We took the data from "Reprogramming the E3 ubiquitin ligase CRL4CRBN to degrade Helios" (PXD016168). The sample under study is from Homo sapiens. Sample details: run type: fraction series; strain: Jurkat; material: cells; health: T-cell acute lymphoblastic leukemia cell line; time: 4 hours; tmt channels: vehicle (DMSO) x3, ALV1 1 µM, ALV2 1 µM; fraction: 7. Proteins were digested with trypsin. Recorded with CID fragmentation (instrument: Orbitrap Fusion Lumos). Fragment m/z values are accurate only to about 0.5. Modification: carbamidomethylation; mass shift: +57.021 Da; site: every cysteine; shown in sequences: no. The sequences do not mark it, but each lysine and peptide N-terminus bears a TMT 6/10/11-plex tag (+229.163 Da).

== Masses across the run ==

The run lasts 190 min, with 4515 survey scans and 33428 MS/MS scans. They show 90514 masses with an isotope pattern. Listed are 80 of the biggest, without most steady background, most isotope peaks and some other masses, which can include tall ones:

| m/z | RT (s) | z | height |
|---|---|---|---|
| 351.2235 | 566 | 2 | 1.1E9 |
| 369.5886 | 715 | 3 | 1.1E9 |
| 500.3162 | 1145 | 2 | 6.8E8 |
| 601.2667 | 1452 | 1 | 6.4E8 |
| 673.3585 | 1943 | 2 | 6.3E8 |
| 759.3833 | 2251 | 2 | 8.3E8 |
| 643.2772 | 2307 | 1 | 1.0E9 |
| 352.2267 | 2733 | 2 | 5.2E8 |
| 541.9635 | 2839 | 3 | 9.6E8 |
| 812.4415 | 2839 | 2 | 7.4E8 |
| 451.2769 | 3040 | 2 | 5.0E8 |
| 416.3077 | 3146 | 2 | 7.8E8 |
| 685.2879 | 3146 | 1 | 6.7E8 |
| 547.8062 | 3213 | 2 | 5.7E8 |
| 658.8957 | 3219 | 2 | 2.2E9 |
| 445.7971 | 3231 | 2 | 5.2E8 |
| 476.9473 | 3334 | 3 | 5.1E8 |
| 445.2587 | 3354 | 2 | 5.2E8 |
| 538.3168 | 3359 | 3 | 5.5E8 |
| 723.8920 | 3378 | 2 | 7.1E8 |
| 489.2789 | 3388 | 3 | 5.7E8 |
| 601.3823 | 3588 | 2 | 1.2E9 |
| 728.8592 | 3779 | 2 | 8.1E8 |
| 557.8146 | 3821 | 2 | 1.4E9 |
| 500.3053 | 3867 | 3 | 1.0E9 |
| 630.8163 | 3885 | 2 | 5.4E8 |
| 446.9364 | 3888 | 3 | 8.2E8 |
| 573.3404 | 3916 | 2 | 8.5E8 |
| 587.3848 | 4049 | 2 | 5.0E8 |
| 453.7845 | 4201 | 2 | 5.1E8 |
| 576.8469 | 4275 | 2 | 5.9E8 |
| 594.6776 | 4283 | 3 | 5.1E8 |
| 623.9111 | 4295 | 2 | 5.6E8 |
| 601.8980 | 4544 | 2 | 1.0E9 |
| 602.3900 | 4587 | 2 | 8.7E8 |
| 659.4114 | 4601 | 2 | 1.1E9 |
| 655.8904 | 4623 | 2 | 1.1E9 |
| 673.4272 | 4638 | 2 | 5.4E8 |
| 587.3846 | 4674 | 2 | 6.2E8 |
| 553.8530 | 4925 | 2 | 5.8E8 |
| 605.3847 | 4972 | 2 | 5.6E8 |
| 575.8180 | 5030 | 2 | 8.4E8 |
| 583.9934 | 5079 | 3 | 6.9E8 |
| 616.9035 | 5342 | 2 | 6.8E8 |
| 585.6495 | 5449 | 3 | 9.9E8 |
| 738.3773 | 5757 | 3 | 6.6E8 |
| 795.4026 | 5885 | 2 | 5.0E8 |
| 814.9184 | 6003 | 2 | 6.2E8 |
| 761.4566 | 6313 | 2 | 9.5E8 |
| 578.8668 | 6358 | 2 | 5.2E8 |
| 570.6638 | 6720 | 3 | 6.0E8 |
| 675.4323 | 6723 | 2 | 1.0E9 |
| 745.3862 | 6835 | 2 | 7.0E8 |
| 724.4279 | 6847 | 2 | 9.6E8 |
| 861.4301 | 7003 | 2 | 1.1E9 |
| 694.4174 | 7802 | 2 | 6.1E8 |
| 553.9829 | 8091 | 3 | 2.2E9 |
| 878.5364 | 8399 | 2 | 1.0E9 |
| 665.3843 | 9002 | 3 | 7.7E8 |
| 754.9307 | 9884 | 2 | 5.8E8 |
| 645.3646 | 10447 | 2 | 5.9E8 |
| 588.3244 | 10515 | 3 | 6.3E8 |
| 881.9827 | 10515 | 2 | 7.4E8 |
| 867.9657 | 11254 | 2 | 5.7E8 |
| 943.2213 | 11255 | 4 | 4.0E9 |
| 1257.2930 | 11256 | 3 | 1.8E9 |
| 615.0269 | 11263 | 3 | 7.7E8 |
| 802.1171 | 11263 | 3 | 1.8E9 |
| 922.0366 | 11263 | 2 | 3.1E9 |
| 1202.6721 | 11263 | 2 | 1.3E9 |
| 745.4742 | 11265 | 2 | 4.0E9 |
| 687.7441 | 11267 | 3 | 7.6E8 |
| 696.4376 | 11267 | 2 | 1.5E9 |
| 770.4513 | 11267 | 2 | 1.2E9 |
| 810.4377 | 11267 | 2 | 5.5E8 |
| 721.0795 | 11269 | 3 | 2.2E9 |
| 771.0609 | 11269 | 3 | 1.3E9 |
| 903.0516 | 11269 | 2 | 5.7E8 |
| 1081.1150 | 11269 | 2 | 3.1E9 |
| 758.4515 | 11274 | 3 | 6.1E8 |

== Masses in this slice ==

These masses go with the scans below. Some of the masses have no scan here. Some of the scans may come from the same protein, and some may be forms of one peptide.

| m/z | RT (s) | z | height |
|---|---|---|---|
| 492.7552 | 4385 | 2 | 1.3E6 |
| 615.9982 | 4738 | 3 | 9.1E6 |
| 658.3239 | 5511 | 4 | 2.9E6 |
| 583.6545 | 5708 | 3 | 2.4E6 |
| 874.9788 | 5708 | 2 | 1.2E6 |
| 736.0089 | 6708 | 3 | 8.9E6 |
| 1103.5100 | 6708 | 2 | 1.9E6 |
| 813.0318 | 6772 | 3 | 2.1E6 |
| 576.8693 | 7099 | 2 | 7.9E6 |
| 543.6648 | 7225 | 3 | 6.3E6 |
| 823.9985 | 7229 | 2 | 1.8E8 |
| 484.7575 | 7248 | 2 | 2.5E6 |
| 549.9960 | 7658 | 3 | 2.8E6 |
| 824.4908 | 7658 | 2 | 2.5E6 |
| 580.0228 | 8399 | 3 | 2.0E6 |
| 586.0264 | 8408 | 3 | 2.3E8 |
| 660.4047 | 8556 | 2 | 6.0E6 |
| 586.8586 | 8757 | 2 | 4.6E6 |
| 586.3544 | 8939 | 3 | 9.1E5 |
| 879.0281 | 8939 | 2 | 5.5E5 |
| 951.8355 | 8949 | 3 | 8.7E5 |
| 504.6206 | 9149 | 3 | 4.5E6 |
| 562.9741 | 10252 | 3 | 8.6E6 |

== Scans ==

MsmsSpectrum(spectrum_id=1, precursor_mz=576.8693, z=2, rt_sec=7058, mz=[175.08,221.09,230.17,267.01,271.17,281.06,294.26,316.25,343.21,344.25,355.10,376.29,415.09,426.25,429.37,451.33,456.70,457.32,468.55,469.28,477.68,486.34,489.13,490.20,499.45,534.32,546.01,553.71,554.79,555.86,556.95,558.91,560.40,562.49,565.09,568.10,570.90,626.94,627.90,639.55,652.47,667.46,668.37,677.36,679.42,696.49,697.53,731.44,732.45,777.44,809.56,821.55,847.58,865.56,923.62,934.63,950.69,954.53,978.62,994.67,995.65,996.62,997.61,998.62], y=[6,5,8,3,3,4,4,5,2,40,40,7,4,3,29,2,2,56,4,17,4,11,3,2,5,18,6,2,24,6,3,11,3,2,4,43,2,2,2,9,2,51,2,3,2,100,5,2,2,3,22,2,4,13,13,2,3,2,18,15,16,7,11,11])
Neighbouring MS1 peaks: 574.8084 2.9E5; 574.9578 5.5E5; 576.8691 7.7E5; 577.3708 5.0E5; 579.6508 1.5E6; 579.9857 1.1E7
Proposed peptide: NIPIPTLR
How sure: near certain, 99%
Source protein: Tropomodulin-2 (TMOD2, Q9NZR1)
What each peak is: 175.08 [y(1)], 486.34 [y(4)], 696.49 [y(6)], 809.56 [y(7)], 344.25 [b(1)], 457.32 [b(2)], 667.46 [b(4)], 865.56 [b(6)], 978.62 [b(7)], 271.17 [y(2)-NH3], 469.28 [y(4)-NH3], 679.42 [y(6)-NH3], 847.58 [b(6)-H2O], 316.25 [a(1)], 429.37 [a(2)], 950.69 [a(7)], 568.10 [p-H2O(2+)], 668.37 [b(4) M+1], 697.53 [y(6) M+1]

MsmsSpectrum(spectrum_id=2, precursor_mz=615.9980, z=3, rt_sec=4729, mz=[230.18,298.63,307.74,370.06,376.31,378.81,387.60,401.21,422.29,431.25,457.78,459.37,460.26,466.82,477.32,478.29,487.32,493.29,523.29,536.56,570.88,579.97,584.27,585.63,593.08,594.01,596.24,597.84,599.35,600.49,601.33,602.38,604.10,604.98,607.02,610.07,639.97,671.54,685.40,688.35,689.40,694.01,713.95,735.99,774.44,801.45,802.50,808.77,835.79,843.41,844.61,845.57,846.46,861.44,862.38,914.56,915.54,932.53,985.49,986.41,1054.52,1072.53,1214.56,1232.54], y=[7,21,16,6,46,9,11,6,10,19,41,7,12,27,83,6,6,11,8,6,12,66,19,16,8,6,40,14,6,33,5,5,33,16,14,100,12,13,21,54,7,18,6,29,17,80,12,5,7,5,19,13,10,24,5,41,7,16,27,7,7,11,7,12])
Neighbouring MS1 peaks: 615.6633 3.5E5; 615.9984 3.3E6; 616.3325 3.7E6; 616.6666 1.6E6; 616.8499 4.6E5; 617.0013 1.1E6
Proposed peptide: DDLDLIASCHTK
How sure: near certain, 99%
Source protein: Rho GTPase-activating protein 19 (ARHGAP19, Q14CB8)
What each peak is: 376.31 [y(1)], 477.32 [y(2)], 307.74 [y(3)(2+)], 774.44 [y(4)], 861.44 [y(5)], 431.25 [y(5)(2+)], 932.53 [y(6)], 466.82 [y(6)(2+)], 523.29 [y(7)(2+)], 579.97 [y(8)(2+)], 694.01 [y(10)(2+)], 460.26 [b(2)], 688.35 [b(4)], 801.45 [b(5)], 401.21 [b(5)(2+)], 914.56 [b(6)], 457.78 [b(6)(2+)], 985.49 [b(7)], 493.29 [b(7)(2+)], 1072.53 [b(8)], 1232.54 [b(9)], 735.99 [b(11)(2+)], 459.37 [y(2)-H2O], 843.41 [y(5)-H2O], 570.88 [y(8)-H2O(2+)], 1054.52 [b(8)-H2O], 1214.56 [b(9)-H2O], 610.07 [p-H2O(3+)], 478.29 [y(2) M+1], 689.40 [b(4) M+1], 802.50 [b(5) M+1], 862.38 [y(5) M+1], 915.54 [b(6) M+1], 986.41 [b(7) M+1]

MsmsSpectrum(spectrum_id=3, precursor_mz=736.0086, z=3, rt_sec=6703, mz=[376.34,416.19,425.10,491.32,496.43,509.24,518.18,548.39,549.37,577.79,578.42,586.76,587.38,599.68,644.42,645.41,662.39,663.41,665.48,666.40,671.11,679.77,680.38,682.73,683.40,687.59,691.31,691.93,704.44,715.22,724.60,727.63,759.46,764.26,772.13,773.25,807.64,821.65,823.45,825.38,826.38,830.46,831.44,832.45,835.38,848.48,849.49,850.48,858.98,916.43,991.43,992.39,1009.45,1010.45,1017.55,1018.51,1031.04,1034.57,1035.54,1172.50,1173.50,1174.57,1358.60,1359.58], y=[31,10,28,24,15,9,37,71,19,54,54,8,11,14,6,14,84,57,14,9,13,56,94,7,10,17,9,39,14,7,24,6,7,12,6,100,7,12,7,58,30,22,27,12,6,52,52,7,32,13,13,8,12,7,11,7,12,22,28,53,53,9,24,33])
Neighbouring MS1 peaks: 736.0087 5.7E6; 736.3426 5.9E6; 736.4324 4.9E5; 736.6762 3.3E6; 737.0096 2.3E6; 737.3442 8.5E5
Proposed peptide: CSTSCPSYWWNGDK
How sure: near certain, 99%
Source protein: Succinate dehydrogenase [ubiquinone] iron-sulfur subunit, mitochondrial (SDHB, P21912)
What each peak is: 376.34 [y(1)], 491.32 [y(2)], 548.39 [y(3)], 662.39 [y(4)], 848.48 [y(5)], 1034.57 [y(6)], 599.68 [y(7)(2+)], 691.31 [y(9)(2+)], 665.48 [b(4)], 825.38 [b(5)], 1009.45 [b(7)], 1172.50 [b(8)], 586.76 [b(8)(2+)], 1358.60 [b(9)], 679.77 [b(9)(2+)], 773.25 [b(10)(2+)], 644.42 [y(4)-H2O], 645.41 [y(4)-NH3], 831.44 [y(5)-NH3], 1017.55 [y(6)-NH3], 991.43 [b(7)-H2O], 496.43 [b(7)-H2O(2+)], 577.79 [b(8)-H2O(2+)], 549.37 [y(3) M+1], 826.38 [b(5) M+1], 832.45 [y(5)-NH3 M+1], 992.39 [b(7)-H2O M+1], 1010.45 [b(7) M+1], 1018.51 [y(6)-NH3 M+1]

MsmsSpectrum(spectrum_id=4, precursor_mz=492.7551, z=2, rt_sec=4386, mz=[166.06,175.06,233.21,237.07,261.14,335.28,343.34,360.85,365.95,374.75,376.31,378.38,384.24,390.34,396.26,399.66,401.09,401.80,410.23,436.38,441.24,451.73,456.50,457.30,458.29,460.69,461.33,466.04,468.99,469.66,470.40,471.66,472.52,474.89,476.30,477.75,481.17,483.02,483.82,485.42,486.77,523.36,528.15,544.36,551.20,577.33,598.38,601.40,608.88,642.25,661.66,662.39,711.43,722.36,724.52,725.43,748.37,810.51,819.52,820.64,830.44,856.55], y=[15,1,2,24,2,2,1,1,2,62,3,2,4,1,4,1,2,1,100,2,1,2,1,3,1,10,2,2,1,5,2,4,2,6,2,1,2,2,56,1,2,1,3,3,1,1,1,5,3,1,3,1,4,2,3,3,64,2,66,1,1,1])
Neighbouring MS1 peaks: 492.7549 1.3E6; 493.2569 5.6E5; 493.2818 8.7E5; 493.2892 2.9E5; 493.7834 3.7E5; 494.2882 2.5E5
Proposed peptide: LNSGM(+15.99)AF
How sure: near certain, 99%
Source protein: Rho GTPase-activating protein 19 (ARHGAP19, Q14CB8)
What each peak is: 166.06 [y(1)], 237.07 [y(2)], 384.24 [y(3)], 528.15 [y(5)], 457.30 [b(2)], 544.36 [b(3)], 601.40 [b(4)], 748.37 [b(5)], 819.52 [b(6)], 483.82 [p-H2O(2+)], 458.29 [b(2) M+1], 820.64 [b(6) M+1]

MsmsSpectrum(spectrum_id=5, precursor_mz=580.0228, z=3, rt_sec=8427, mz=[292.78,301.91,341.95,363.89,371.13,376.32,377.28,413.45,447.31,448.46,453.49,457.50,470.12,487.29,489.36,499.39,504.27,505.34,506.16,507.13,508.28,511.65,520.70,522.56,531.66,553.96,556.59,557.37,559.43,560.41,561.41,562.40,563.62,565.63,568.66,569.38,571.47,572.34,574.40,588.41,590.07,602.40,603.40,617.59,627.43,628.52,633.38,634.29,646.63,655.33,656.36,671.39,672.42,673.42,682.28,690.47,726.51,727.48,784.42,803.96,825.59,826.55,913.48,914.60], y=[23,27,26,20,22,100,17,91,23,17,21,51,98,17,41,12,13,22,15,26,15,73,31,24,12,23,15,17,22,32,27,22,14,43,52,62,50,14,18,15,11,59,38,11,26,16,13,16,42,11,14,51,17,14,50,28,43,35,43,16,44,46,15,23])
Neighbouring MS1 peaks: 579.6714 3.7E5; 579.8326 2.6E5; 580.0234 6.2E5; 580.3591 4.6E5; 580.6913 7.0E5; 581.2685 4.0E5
Proposed peptide: LGVQVVIT(-18.01)DPEK
How sure: toss-up, 50%
Not ruled out: LGVQVVITD(-18.01)PEK (toss-up, 40%)
Positional isomers that this scan does not fully resolve.
Source protein: T-complex protein 1 subunit alpha (TCP1, P17987)
What each peak is (best match): 376.32 [y(1)], 505.34 [y(2)], 602.40 [y(3)], 301.91 [y(3)(2+)], 913.48 [y(6)], 457.50 [y(6)(2+)], 507.13 [y(7)(2+)], 556.59 [y(8)(2+)], 499.39 [b(3)], 627.43 [b(4)], 726.51 [b(5)], 825.59 [b(6)], 413.45 [b(6)(2+)], 470.12 [b(7)(2+)], 511.65 [b(8)(2+)], 617.59 [b(10)(2+)], 682.28 [b(11)(2+)], 574.40 [p-H2O(3+)], 377.28 [y(1) M+1]

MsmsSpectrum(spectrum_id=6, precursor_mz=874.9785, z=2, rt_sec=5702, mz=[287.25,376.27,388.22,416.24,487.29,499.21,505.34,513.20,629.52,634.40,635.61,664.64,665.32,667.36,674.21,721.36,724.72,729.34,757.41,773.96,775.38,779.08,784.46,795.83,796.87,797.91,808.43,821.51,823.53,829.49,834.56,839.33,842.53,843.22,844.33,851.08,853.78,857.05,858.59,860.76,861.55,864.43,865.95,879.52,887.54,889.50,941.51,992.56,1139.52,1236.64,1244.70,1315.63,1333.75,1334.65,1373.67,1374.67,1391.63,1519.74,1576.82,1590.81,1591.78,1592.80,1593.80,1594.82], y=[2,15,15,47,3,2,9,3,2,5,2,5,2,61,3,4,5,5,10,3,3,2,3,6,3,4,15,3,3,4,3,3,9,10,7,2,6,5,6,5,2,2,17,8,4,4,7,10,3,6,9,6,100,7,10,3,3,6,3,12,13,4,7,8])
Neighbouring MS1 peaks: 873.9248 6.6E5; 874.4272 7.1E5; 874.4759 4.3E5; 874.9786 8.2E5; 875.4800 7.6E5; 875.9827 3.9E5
Proposed peptide: GEPPFLASSEEK
How sure: near certain, 99%
Source protein: Serine/threonine-protein kinase 33 (STK33, Q9BYT3)
What each peak is: 376.27 [y(1)], 505.34 [y(2)], 634.40 [y(3)], 721.36 [y(4)], 808.43 [y(5)], 879.52 [y(6)], 992.56 [y(7)], 1236.64 [y(9)], 1333.75 [y(10)], 667.36 [y(10)(2+)], 287.25 [b(1)], 416.24 [b(2)], 513.20 [b(3)], 757.41 [b(5)], 941.51 [b(7)], 1244.70 [b(10)], 1373.67 [b(11)], 487.29 [y(2)-H2O], 1315.63 [y(10)-H2O], 388.22 [a(2)], 729.34 [a(5)], 842.53 [a(6)], 865.95 [p-H2O(2+)], 1334.65 [y(10) M+1], 1374.67 [b(11) M+1]

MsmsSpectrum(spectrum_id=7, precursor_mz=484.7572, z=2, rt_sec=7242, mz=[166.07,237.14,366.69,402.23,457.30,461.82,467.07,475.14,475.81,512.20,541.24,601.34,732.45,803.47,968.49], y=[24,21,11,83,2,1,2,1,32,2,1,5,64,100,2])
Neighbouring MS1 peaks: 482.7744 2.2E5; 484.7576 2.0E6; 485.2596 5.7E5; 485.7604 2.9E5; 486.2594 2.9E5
Relative to scan 4, this peptide measures about 16.00 Da lighter. Shared peaks include scan 4's b(2), b(4), y(1) and y(2). Shifted by that mass: that scan's b(5) to 732.45, b(6) to 803.47, y(5) to 512.20.
Proposed peptide: LNSGMAF
How sure: near certain, 99%
Source protein: Rho GTPase-activating protein 19 (ARHGAP19, Q14CB8)
What each peak is: 166.07 [y(1)], 237.14 [y(2)], 512.20 [y(5)], 457.30 [b(2)], 601.34 [b(4)], 732.45 [b(5)], 803.47 [b(6)], 475.81 [p-H2O(2+)]

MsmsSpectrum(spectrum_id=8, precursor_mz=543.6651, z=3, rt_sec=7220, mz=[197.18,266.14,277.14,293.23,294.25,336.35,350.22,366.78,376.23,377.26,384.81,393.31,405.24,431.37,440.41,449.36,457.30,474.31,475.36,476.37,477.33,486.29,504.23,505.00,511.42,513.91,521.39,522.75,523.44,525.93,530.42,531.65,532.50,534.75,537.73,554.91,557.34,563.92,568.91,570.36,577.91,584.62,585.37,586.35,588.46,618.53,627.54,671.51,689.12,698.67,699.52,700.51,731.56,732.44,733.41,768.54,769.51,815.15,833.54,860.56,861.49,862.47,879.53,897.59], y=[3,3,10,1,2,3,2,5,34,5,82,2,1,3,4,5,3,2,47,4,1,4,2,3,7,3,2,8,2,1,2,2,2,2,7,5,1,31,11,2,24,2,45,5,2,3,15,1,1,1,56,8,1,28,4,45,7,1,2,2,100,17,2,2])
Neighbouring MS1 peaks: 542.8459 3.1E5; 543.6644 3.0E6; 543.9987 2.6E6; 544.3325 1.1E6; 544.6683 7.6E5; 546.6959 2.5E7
Proposed peptide: QAGVFEPT(-18.01)IVK
How sure: very likely, 90%
Source protein: T-complex protein 1 subunit alpha (TCP1, P17987)
What each peak is: 376.23 [y(1)], 475.36 [y(2)], 588.46 [y(3)], 336.35 [y(4)(2+)], 768.54 [y(5)], 384.81 [y(5)(2+)], 897.59 [y(6)], 449.36 [y(6)(2+)], 522.75 [y(7)(2+)], 486.29 [b(3)], 585.37 [b(4)], 732.44 [b(5)], 366.78 [b(5)(2+)], 861.49 [b(6)], 431.37 [b(6)(2+)], 521.39 [b(8)(2+)], 577.91 [b(9)(2+)], 457.30 [y(2)-H2O], 568.91 [b(9)-H2O(2+)], 627.54 [b(10)(2+) or y(10)-H2O(2+)], 377.26 [y(1) M+1], 476.37 [y(2) M+1], 586.35 [b(4) M+1], 733.41 [b(5) M+1], 769.51 [y(5) M+1], 862.47 [b(6) M+1]

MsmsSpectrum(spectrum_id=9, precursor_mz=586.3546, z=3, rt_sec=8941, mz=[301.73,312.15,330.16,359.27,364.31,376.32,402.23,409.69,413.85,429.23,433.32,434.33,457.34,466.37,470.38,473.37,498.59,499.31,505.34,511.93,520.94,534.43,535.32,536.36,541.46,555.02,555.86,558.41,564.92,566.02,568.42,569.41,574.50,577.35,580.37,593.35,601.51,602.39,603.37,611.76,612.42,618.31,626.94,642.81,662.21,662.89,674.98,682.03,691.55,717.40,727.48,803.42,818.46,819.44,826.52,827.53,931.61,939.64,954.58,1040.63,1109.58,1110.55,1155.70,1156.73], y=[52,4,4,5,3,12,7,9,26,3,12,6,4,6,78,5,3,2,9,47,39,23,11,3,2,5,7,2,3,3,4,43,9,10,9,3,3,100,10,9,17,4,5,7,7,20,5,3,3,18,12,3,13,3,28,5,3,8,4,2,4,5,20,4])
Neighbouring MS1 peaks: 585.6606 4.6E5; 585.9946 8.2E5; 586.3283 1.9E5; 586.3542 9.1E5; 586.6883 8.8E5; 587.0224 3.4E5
Proposed peptide: LGVQ(+0.98)VVITDPEK
How sure: very likely, 95%
Source protein: T-complex protein 1 subunit alpha (TCP1, P17987)
What each peak is: 376.32 [y(1)], 505.34 [y(2)], 602.39 [y(3)], 301.73 [y(3)(2+)], 717.40 [y(4)], 818.46 [y(5)], 409.69 [y(5)(2+)], 931.61 [y(6)], 466.37 [y(6)(2+)], 499.31 [b(3)], 727.48 [b(5)], 826.52 [b(6)], 413.85 [b(6)(2+)], 939.64 [b(7)], 470.38 [b(7)(2+)], 1040.63 [b(8)], 520.94 [b(8)(2+)], 1155.70 [b(9)], 626.94 [b(10)(2+)], 691.55 [b(11)(2+)], 511.93 [b(8)-H2O(2+)], 569.41 [b(9)-H2O(2+)], 580.37 [p-H2O(3+)], 603.37 [y(3) M+1], 819.44 [y(5) M+1], 827.53 [b(6) M+1], 1156.73 [b(9) M+1]

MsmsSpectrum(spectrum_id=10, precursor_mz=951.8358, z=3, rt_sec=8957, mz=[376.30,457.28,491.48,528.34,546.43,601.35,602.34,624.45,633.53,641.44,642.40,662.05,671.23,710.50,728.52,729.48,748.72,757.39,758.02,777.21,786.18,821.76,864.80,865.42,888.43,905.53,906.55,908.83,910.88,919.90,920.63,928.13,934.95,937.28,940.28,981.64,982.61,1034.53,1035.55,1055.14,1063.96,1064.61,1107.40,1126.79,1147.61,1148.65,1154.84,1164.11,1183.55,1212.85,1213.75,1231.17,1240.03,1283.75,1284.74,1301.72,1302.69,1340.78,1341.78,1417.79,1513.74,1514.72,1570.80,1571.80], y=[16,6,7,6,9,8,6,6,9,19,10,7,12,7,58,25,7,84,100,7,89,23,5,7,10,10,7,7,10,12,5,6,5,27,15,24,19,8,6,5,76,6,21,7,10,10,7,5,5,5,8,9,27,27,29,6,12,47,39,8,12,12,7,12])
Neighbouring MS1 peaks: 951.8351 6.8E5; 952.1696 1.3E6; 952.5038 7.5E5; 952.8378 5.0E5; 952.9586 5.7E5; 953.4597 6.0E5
Proposed peptide: GIQLSPGVGSSAGPPGDLEDDEGLK
How sure: near certain, 99%
Source protein: GRB10-interacting GYF protein 1 (GIGYF1, O75420)
What each peak is: 376.30 [y(1)], 546.43 [y(3)], 905.53 [y(6)], 1034.53 [y(7)], 1147.61 [y(8)], 1513.74 [y(12)], 757.39 [y(12)(2+)], 1570.80 [y(13)], 786.18 [y(13)(2+)], 821.76 [y(14)(2+)], 937.28 [y(17)(2+)], 1063.96 [y(20)(2+)], 1107.40 [y(21)(2+)], 528.34 [b(3)], 641.44 [b(4)], 728.52 [b(5)], 981.64 [b(8)], 1212.85 [b(11)], 1283.75 [b(12)], 1340.78 [b(13)], 671.23 [b(13)(2+)], 910.88 [b(18)(2+)], 1240.03 [b(24)(2+)], 888.43 [y(6)-NH3], 1301.72 [y(10)-H2O], 1302.69 [y(10)-NH3], 928.13 [y(17)-H2O(2+)], 624.45 [b(4)-NH3], 633.53 [b(12)-H2O(2+)], 662.05 [b(13)-H2O(2+)], 729.48 [b(5) M+1], 906.55 [y(6) M+1], 982.61 [b(8) M+1], 1035.55 [y(7) M+1], 1341.78 [b(13) M+1], 1514.72 [y(12) M+1]

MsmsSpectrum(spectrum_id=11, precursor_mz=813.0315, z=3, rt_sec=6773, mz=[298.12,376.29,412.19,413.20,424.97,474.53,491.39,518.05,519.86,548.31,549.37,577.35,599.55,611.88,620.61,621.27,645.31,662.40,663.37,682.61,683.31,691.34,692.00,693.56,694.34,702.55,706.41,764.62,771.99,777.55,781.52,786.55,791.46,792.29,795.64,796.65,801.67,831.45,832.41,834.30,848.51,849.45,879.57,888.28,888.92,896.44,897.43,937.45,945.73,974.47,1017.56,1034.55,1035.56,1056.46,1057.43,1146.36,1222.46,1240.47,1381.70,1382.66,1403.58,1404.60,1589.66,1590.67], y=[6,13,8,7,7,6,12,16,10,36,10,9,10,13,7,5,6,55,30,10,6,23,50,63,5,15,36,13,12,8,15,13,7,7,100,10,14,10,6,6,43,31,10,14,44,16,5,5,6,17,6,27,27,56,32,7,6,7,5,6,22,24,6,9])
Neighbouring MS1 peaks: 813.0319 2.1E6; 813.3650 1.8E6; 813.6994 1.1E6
Compared with scan 3, this peptide measures about 231.07 Da heavier. Recurring here: that scan's y(1), y(2), y(3), y(4), y(5), y(6), y(7)(2+) and y(9)(2+). Moved by the same mass, divided by the ion's charge: that scan's b(4) to 896.44 (b(6) here), b(5) to 1056.46 (b(7) here), b(7) to 1240.47 (b(9) here), b(8) to 1403.58 (b(10) here), b(8)(2+) to 702.55 (b(10)(2+) here).
Proposed peptide: ACCSTSCPSYWWNGDK
How sure: near certain, 99%
Source protein: Succinate dehydrogenase [ubiquinone] iron-sulfur subunit, mitochondrial (SDHB, P21912)
What each peak is: 376.29 [y(1)], 491.39 [y(2)], 548.31 [y(3)], 662.40 [y(4)], 848.51 [y(5)], 424.97 [y(5)(2+)], 1034.55 [y(6)], 518.05 [y(6)(2+)], 599.55 [y(7)(2+)], 1381.70 [y(9)], 691.34 [y(9)(2+)], 621.27 [b(3)], 896.44 [b(6)], 1056.46 [b(7)], 577.35 [b(8)(2+)], 1240.47 [b(9)], 1403.58 [b(10)], 702.55 [b(10)(2+)], 1589.66 [b(11)], 795.64 [b(11)(2+)], 888.28 [b(12)(2+)], 645.31 [y(4)-NH3], 831.45 [y(5)-NH3], 1017.56 [y(6)-NH3], 682.61 [y(9)-H2O(2+)], 791.46 [b(5)-H2O], 1222.46 [b(9)-H2O], 611.88 [b(9)-H2O(2+)], 693.56 [b(10)-H2O(2+)], 786.55 [b(11)-H2O(2+)], 879.57 [b(12)-H2O(2+)], 549.37 [y(3) M+1], 663.37 [y(4) M+1], 832.41 [y(5)-NH3 M+1], 897.43 [b(6) M+1], 1057.43 [b(7) M+1]

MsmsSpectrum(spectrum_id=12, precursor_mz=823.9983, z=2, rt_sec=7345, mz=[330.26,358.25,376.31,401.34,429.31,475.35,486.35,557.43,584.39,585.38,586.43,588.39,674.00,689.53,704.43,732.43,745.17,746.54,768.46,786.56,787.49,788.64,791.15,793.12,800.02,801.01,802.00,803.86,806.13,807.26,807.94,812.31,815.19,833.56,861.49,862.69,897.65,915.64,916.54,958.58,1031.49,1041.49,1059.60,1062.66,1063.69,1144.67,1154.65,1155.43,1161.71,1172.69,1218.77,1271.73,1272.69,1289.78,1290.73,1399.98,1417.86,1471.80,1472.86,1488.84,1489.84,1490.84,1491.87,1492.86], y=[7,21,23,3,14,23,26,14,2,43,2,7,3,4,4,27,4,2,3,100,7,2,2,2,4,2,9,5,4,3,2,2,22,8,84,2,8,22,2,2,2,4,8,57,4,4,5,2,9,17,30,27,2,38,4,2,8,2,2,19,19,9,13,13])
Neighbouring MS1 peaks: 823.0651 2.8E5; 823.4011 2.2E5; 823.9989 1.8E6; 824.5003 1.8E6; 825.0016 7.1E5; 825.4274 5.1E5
Against scan 8, the neutral mass is about 18.01 Da heavier. Recurring here: scan 8's b(3), b(4), b(5), b(6), y(1), y(2) and y(3). Shifted by that mass: that scan's y(5) to 786.56, y(6) to 915.64.
Proposed peptide: QAGVFEPTIVK
How sure: near certain, 99%
Source protein: T-complex protein 1 subunit alpha (TCP1, P17987)
What each peak is: 376.31 [y(1)], 475.35 [y(2)], 588.39 [y(3)], 689.53 [y(4)], 786.56 [y(5)], 915.64 [y(6)], 1062.66 [y(7)], 1161.71 [y(8)], 1218.77 [y(9)], 1289.78 [y(10)], 358.25 [b(1)], 429.31 [b(2)], 486.35 [b(3)], 585.38 [b(4)], 732.43 [b(5)], 861.49 [b(6)], 958.58 [b(7)], 1059.60 [b(8)], 1172.69 [b(9)], 1271.73 [b(10)], 768.46 [y(5)-H2O], 897.65 [y(6)-H2O], 1041.49 [b(8)-H2O], 1154.65 [b(9)-H2O], 330.26 [a(1)], 401.34 [a(2)], 557.43 [a(4)], 704.43 [a(5)], 833.56 [a(6)], 815.19 [p-H2O(2+)], 586.43 [b(4) M+1], 787.49 [y(5) M+1], 862.69 [b(6) M+1], 916.54 [y(6) M+1], 1063.69 [y(7) M+1], 1290.73 [y(10) M+1]

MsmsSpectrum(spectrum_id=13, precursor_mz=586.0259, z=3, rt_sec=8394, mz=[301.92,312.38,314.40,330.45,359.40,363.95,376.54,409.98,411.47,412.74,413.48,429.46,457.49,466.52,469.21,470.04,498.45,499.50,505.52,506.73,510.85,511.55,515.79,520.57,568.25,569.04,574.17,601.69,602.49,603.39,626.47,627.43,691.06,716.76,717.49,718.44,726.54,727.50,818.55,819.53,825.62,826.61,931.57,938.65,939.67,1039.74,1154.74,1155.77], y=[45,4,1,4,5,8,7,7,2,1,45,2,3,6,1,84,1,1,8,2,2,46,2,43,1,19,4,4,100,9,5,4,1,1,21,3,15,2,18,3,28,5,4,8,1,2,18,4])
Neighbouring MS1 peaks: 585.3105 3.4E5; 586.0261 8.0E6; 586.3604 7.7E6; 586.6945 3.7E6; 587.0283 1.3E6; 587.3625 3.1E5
Relative to scan 9, this peptide measures about 0.99 Da lighter. Shared peaks include scan 9's y(2), y(3), y(3)(2+), y(4), y(5), y(5)(2+), y(6) and y(6)(2+).
Proposed peptide: LGVQVVITDPEK
How sure: near certain, 99%
Source protein: T-complex protein 1 subunit alpha (TCP1, P17987)
What each peak is: 505.52 [y(2)], 602.49 [y(3)], 301.92 [y(3)(2+)], 717.49 [y(4)], 818.55 [y(5)], 409.98 [y(5)(2+)], 931.57 [y(6)], 466.52 [y(6)(2+)], 726.54 [b(5)], 363.95 [b(5)(2+)], 825.62 [b(6)], 413.48 [b(6)(2+)], 938.65 [b(7)], 470.04 [b(7)(2+)], 1039.74 [b(8)], 520.57 [b(8)(2+)], 1154.74 [b(9)], 626.47 [b(10)(2+)], 457.49 [y(6)-H2O(2+)], 511.55 [b(8)-H2O(2+)], 569.04 [b(9)-H2O(2+)], 603.39 [y(3) M+1], 718.44 [y(4) M+1], 727.50 [b(5) M+1], 819.53 [y(5) M+1], 826.61 [b(6) M+1], 939.67 [b(7) M+1], 1155.77 [b(9) M+1]

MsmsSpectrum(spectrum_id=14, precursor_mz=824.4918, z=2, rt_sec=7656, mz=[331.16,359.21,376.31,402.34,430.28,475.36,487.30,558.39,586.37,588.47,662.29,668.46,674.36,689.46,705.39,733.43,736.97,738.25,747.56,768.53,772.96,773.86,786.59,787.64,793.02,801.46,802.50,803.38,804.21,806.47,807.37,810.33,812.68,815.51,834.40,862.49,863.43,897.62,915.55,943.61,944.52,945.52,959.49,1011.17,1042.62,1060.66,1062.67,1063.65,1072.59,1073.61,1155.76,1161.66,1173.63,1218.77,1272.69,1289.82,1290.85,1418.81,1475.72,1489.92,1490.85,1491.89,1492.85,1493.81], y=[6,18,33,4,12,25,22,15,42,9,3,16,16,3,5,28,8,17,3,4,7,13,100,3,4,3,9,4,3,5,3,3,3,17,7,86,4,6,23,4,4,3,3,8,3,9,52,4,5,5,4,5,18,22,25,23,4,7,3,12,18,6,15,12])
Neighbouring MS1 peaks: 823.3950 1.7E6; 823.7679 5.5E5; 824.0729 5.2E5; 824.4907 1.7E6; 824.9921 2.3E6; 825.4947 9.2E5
Against scan 12, this peptide measures about 0.99 Da heavier. Shared peaks include scan 12's y(3), y(4), y(5), y(6), y(7), y(8), y(9) and y(10).
Proposed peptide: Q(+0.98)AGVFEPTIVK
How sure: near certain, 99%
Source protein: T-complex protein 1 subunit alpha (TCP1, P17987)
What each peak is: 376.31 [y(1)], 475.36 [y(2)], 588.47 [y(3)], 689.46 [y(4)], 786.59 [y(5)], 915.55 [y(6)], 1062.67 [y(7)], 1161.66 [y(8)], 1218.77 [y(9)], 1289.82 [y(10)], 359.21 [b(1)], 430.28 [b(2)], 487.30 [b(3)], 586.37 [b(4)], 733.43 [b(5)], 862.49 [b(6)], 959.49 [b(7)], 1060.66 [b(8)], 1173.63 [b(9)], 1272.69 [b(10)], 768.53 [y(5)-H2O], 897.62 [y(6)-H2O], 1042.62 [b(8)-H2O], 1155.76 [b(9)-H2O], 331.16 [a(1)], 402.34 [a(2)], 558.39 [a(4)], 705.39 [a(5)], 834.40 [a(6)], 815.51 [p-H2O(2+)], 787.64 [y(5) M+1], 863.43 [b(6) M+1], 1063.65 [y(7) M+1], 1290.85 [y(10) M+1]

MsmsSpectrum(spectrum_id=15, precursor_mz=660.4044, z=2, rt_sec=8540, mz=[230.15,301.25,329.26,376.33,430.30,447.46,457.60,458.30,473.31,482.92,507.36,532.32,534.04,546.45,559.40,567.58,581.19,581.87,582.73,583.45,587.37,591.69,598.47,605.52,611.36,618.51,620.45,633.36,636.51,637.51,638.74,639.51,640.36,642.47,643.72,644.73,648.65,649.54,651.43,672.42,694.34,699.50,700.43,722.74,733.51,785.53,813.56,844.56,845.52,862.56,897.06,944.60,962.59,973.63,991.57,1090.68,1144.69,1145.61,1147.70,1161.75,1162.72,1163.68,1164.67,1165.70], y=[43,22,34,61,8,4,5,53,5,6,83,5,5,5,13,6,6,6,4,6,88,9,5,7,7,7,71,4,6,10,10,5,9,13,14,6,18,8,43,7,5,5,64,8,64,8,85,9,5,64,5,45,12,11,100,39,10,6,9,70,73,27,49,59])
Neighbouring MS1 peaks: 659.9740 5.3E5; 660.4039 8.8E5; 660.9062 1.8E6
Proposed peptide: VEELLMK
How sure: near certain, 99%
Source protein: S phase cyclin A-associated protein in the endoplasmic reticulum (SCAPER, Q9BY12)
What each peak is: 376.33 [y(1)], 507.36 [y(2)], 620.45 [y(3)], 733.51 [y(4)], 862.56 [y(5)], 991.57 [y(6)], 329.26 [b(1)], 458.30 [b(2)], 587.37 [b(3)], 700.43 [b(4)], 813.56 [b(5)], 944.60 [b(6)], 844.56 [y(5)-H2O], 973.63 [y(6)-H2O], 301.25 [a(1)], 430.30 [a(2)], 559.40 [a(3)], 672.42 [a(4)], 785.53 [a(5)], 651.43 [p-H2O(2+)]

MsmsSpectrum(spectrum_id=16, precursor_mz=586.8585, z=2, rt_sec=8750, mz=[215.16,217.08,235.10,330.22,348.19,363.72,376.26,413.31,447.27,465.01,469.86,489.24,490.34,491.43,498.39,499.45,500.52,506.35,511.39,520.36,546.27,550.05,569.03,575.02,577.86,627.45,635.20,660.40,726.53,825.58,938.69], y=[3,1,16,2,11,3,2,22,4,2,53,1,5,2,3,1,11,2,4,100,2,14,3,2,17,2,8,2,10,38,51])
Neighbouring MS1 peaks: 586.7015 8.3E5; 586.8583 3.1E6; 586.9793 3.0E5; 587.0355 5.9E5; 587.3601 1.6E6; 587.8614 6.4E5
Relative to scan 13, the neutral mass is about 583.35 Da lighter. The peaks in common include scan 13's b(5), b(6) and b(7). Shifted by that mass: that scan's y(5) to 235.10 (y(2) here), y(6) to 348.19 (y(3) here).
Proposed peptide: LGVQVVITD
How sure: near certain, 99%
Source protein: T-complex protein 1 subunit alpha (TCP1, P17987)
What each peak is: 235.10 [y(2)], 348.19 [y(3)], 447.27 [y(4)], 627.45 [b(4)], 726.53 [b(5)], 825.58 [b(6)], 938.69 [b(7)], 217.08 [y(2)-H2O], 330.22 [y(3)-H2O], 577.86 [p-H2O(2+)]

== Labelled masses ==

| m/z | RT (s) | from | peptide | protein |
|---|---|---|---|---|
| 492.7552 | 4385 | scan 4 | LNSGM(+15.99)AF | ARHGAP19 |
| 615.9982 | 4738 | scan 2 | DDLDLIASCHTK | ARHGAP19 |
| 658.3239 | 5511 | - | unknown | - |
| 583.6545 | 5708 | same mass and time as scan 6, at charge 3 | GEPPFLASSEEK | STK33 |
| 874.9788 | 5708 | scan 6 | GEPPFLASSEEK | STK33 |
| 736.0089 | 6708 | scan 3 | CSTSCPSYWWNGDK | SDHB |
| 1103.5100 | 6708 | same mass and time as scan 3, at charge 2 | CSTSCPSYWWNGDK | SDHB |
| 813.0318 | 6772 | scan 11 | ACCSTSCPSYWWNGDK | SDHB |
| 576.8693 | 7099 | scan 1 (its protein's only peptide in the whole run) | NIPIPTLR | TMOD2 (rests on one peptide) |
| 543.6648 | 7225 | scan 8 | QAGVFEPT(-18.01)IVK | TCP1 |
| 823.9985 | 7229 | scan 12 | QAGVFEPTIVK | TCP1 |
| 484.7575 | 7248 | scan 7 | LNSGMAF | ARHGAP19 |
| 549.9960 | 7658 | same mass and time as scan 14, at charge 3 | Q(+0.98)AGVFEPTIVK | TCP1 |
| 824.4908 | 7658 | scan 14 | Q(+0.98)AGVFEPTIVK | TCP1 |
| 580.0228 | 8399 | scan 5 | LGVQVVIT(-18.01)DPEK (site uncertain) | TCP1 |
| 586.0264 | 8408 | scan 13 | LGVQVVITDPEK | TCP1 |
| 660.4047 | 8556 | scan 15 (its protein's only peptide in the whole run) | VEELLMK | SCAPER (rests on one peptide) |
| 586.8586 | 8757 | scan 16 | LGVQVVITD | TCP1 |
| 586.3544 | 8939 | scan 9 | LGVQ(+0.98)VVITDPEK | TCP1 |
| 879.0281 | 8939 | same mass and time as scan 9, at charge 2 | LGVQ(+0.98)VVITDPEK | TCP1 |
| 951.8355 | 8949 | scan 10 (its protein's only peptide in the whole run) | GIQLSPGVGSSAGPPGDLEDDEGLK | GIGYF1 (rests on one peptide) |
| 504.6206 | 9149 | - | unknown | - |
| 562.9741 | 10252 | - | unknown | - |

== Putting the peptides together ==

- Scans 2, 4 and 7: 2 peptides of Rho GTPase-activating protein 19 (ARHGAP19, Q14CB8). These scans cover residues 293-299 and 332-343 of its 494 residues.
- Scans 3 and 11: 2 peptides of Succinate dehydrogenase [ubiquinone] iron-sulfur subunit, mitochondrial (SDHB, P21912). These scans cover residues 190-205 of its 280 residues.
- Scans 5, 8, 9, 12, 13, 14 and 16: 3 peptides of T-complex protein 1 subunit alpha (TCP1, P17987). These scans cover residues 248-259 and 500-510 of its 556 residues.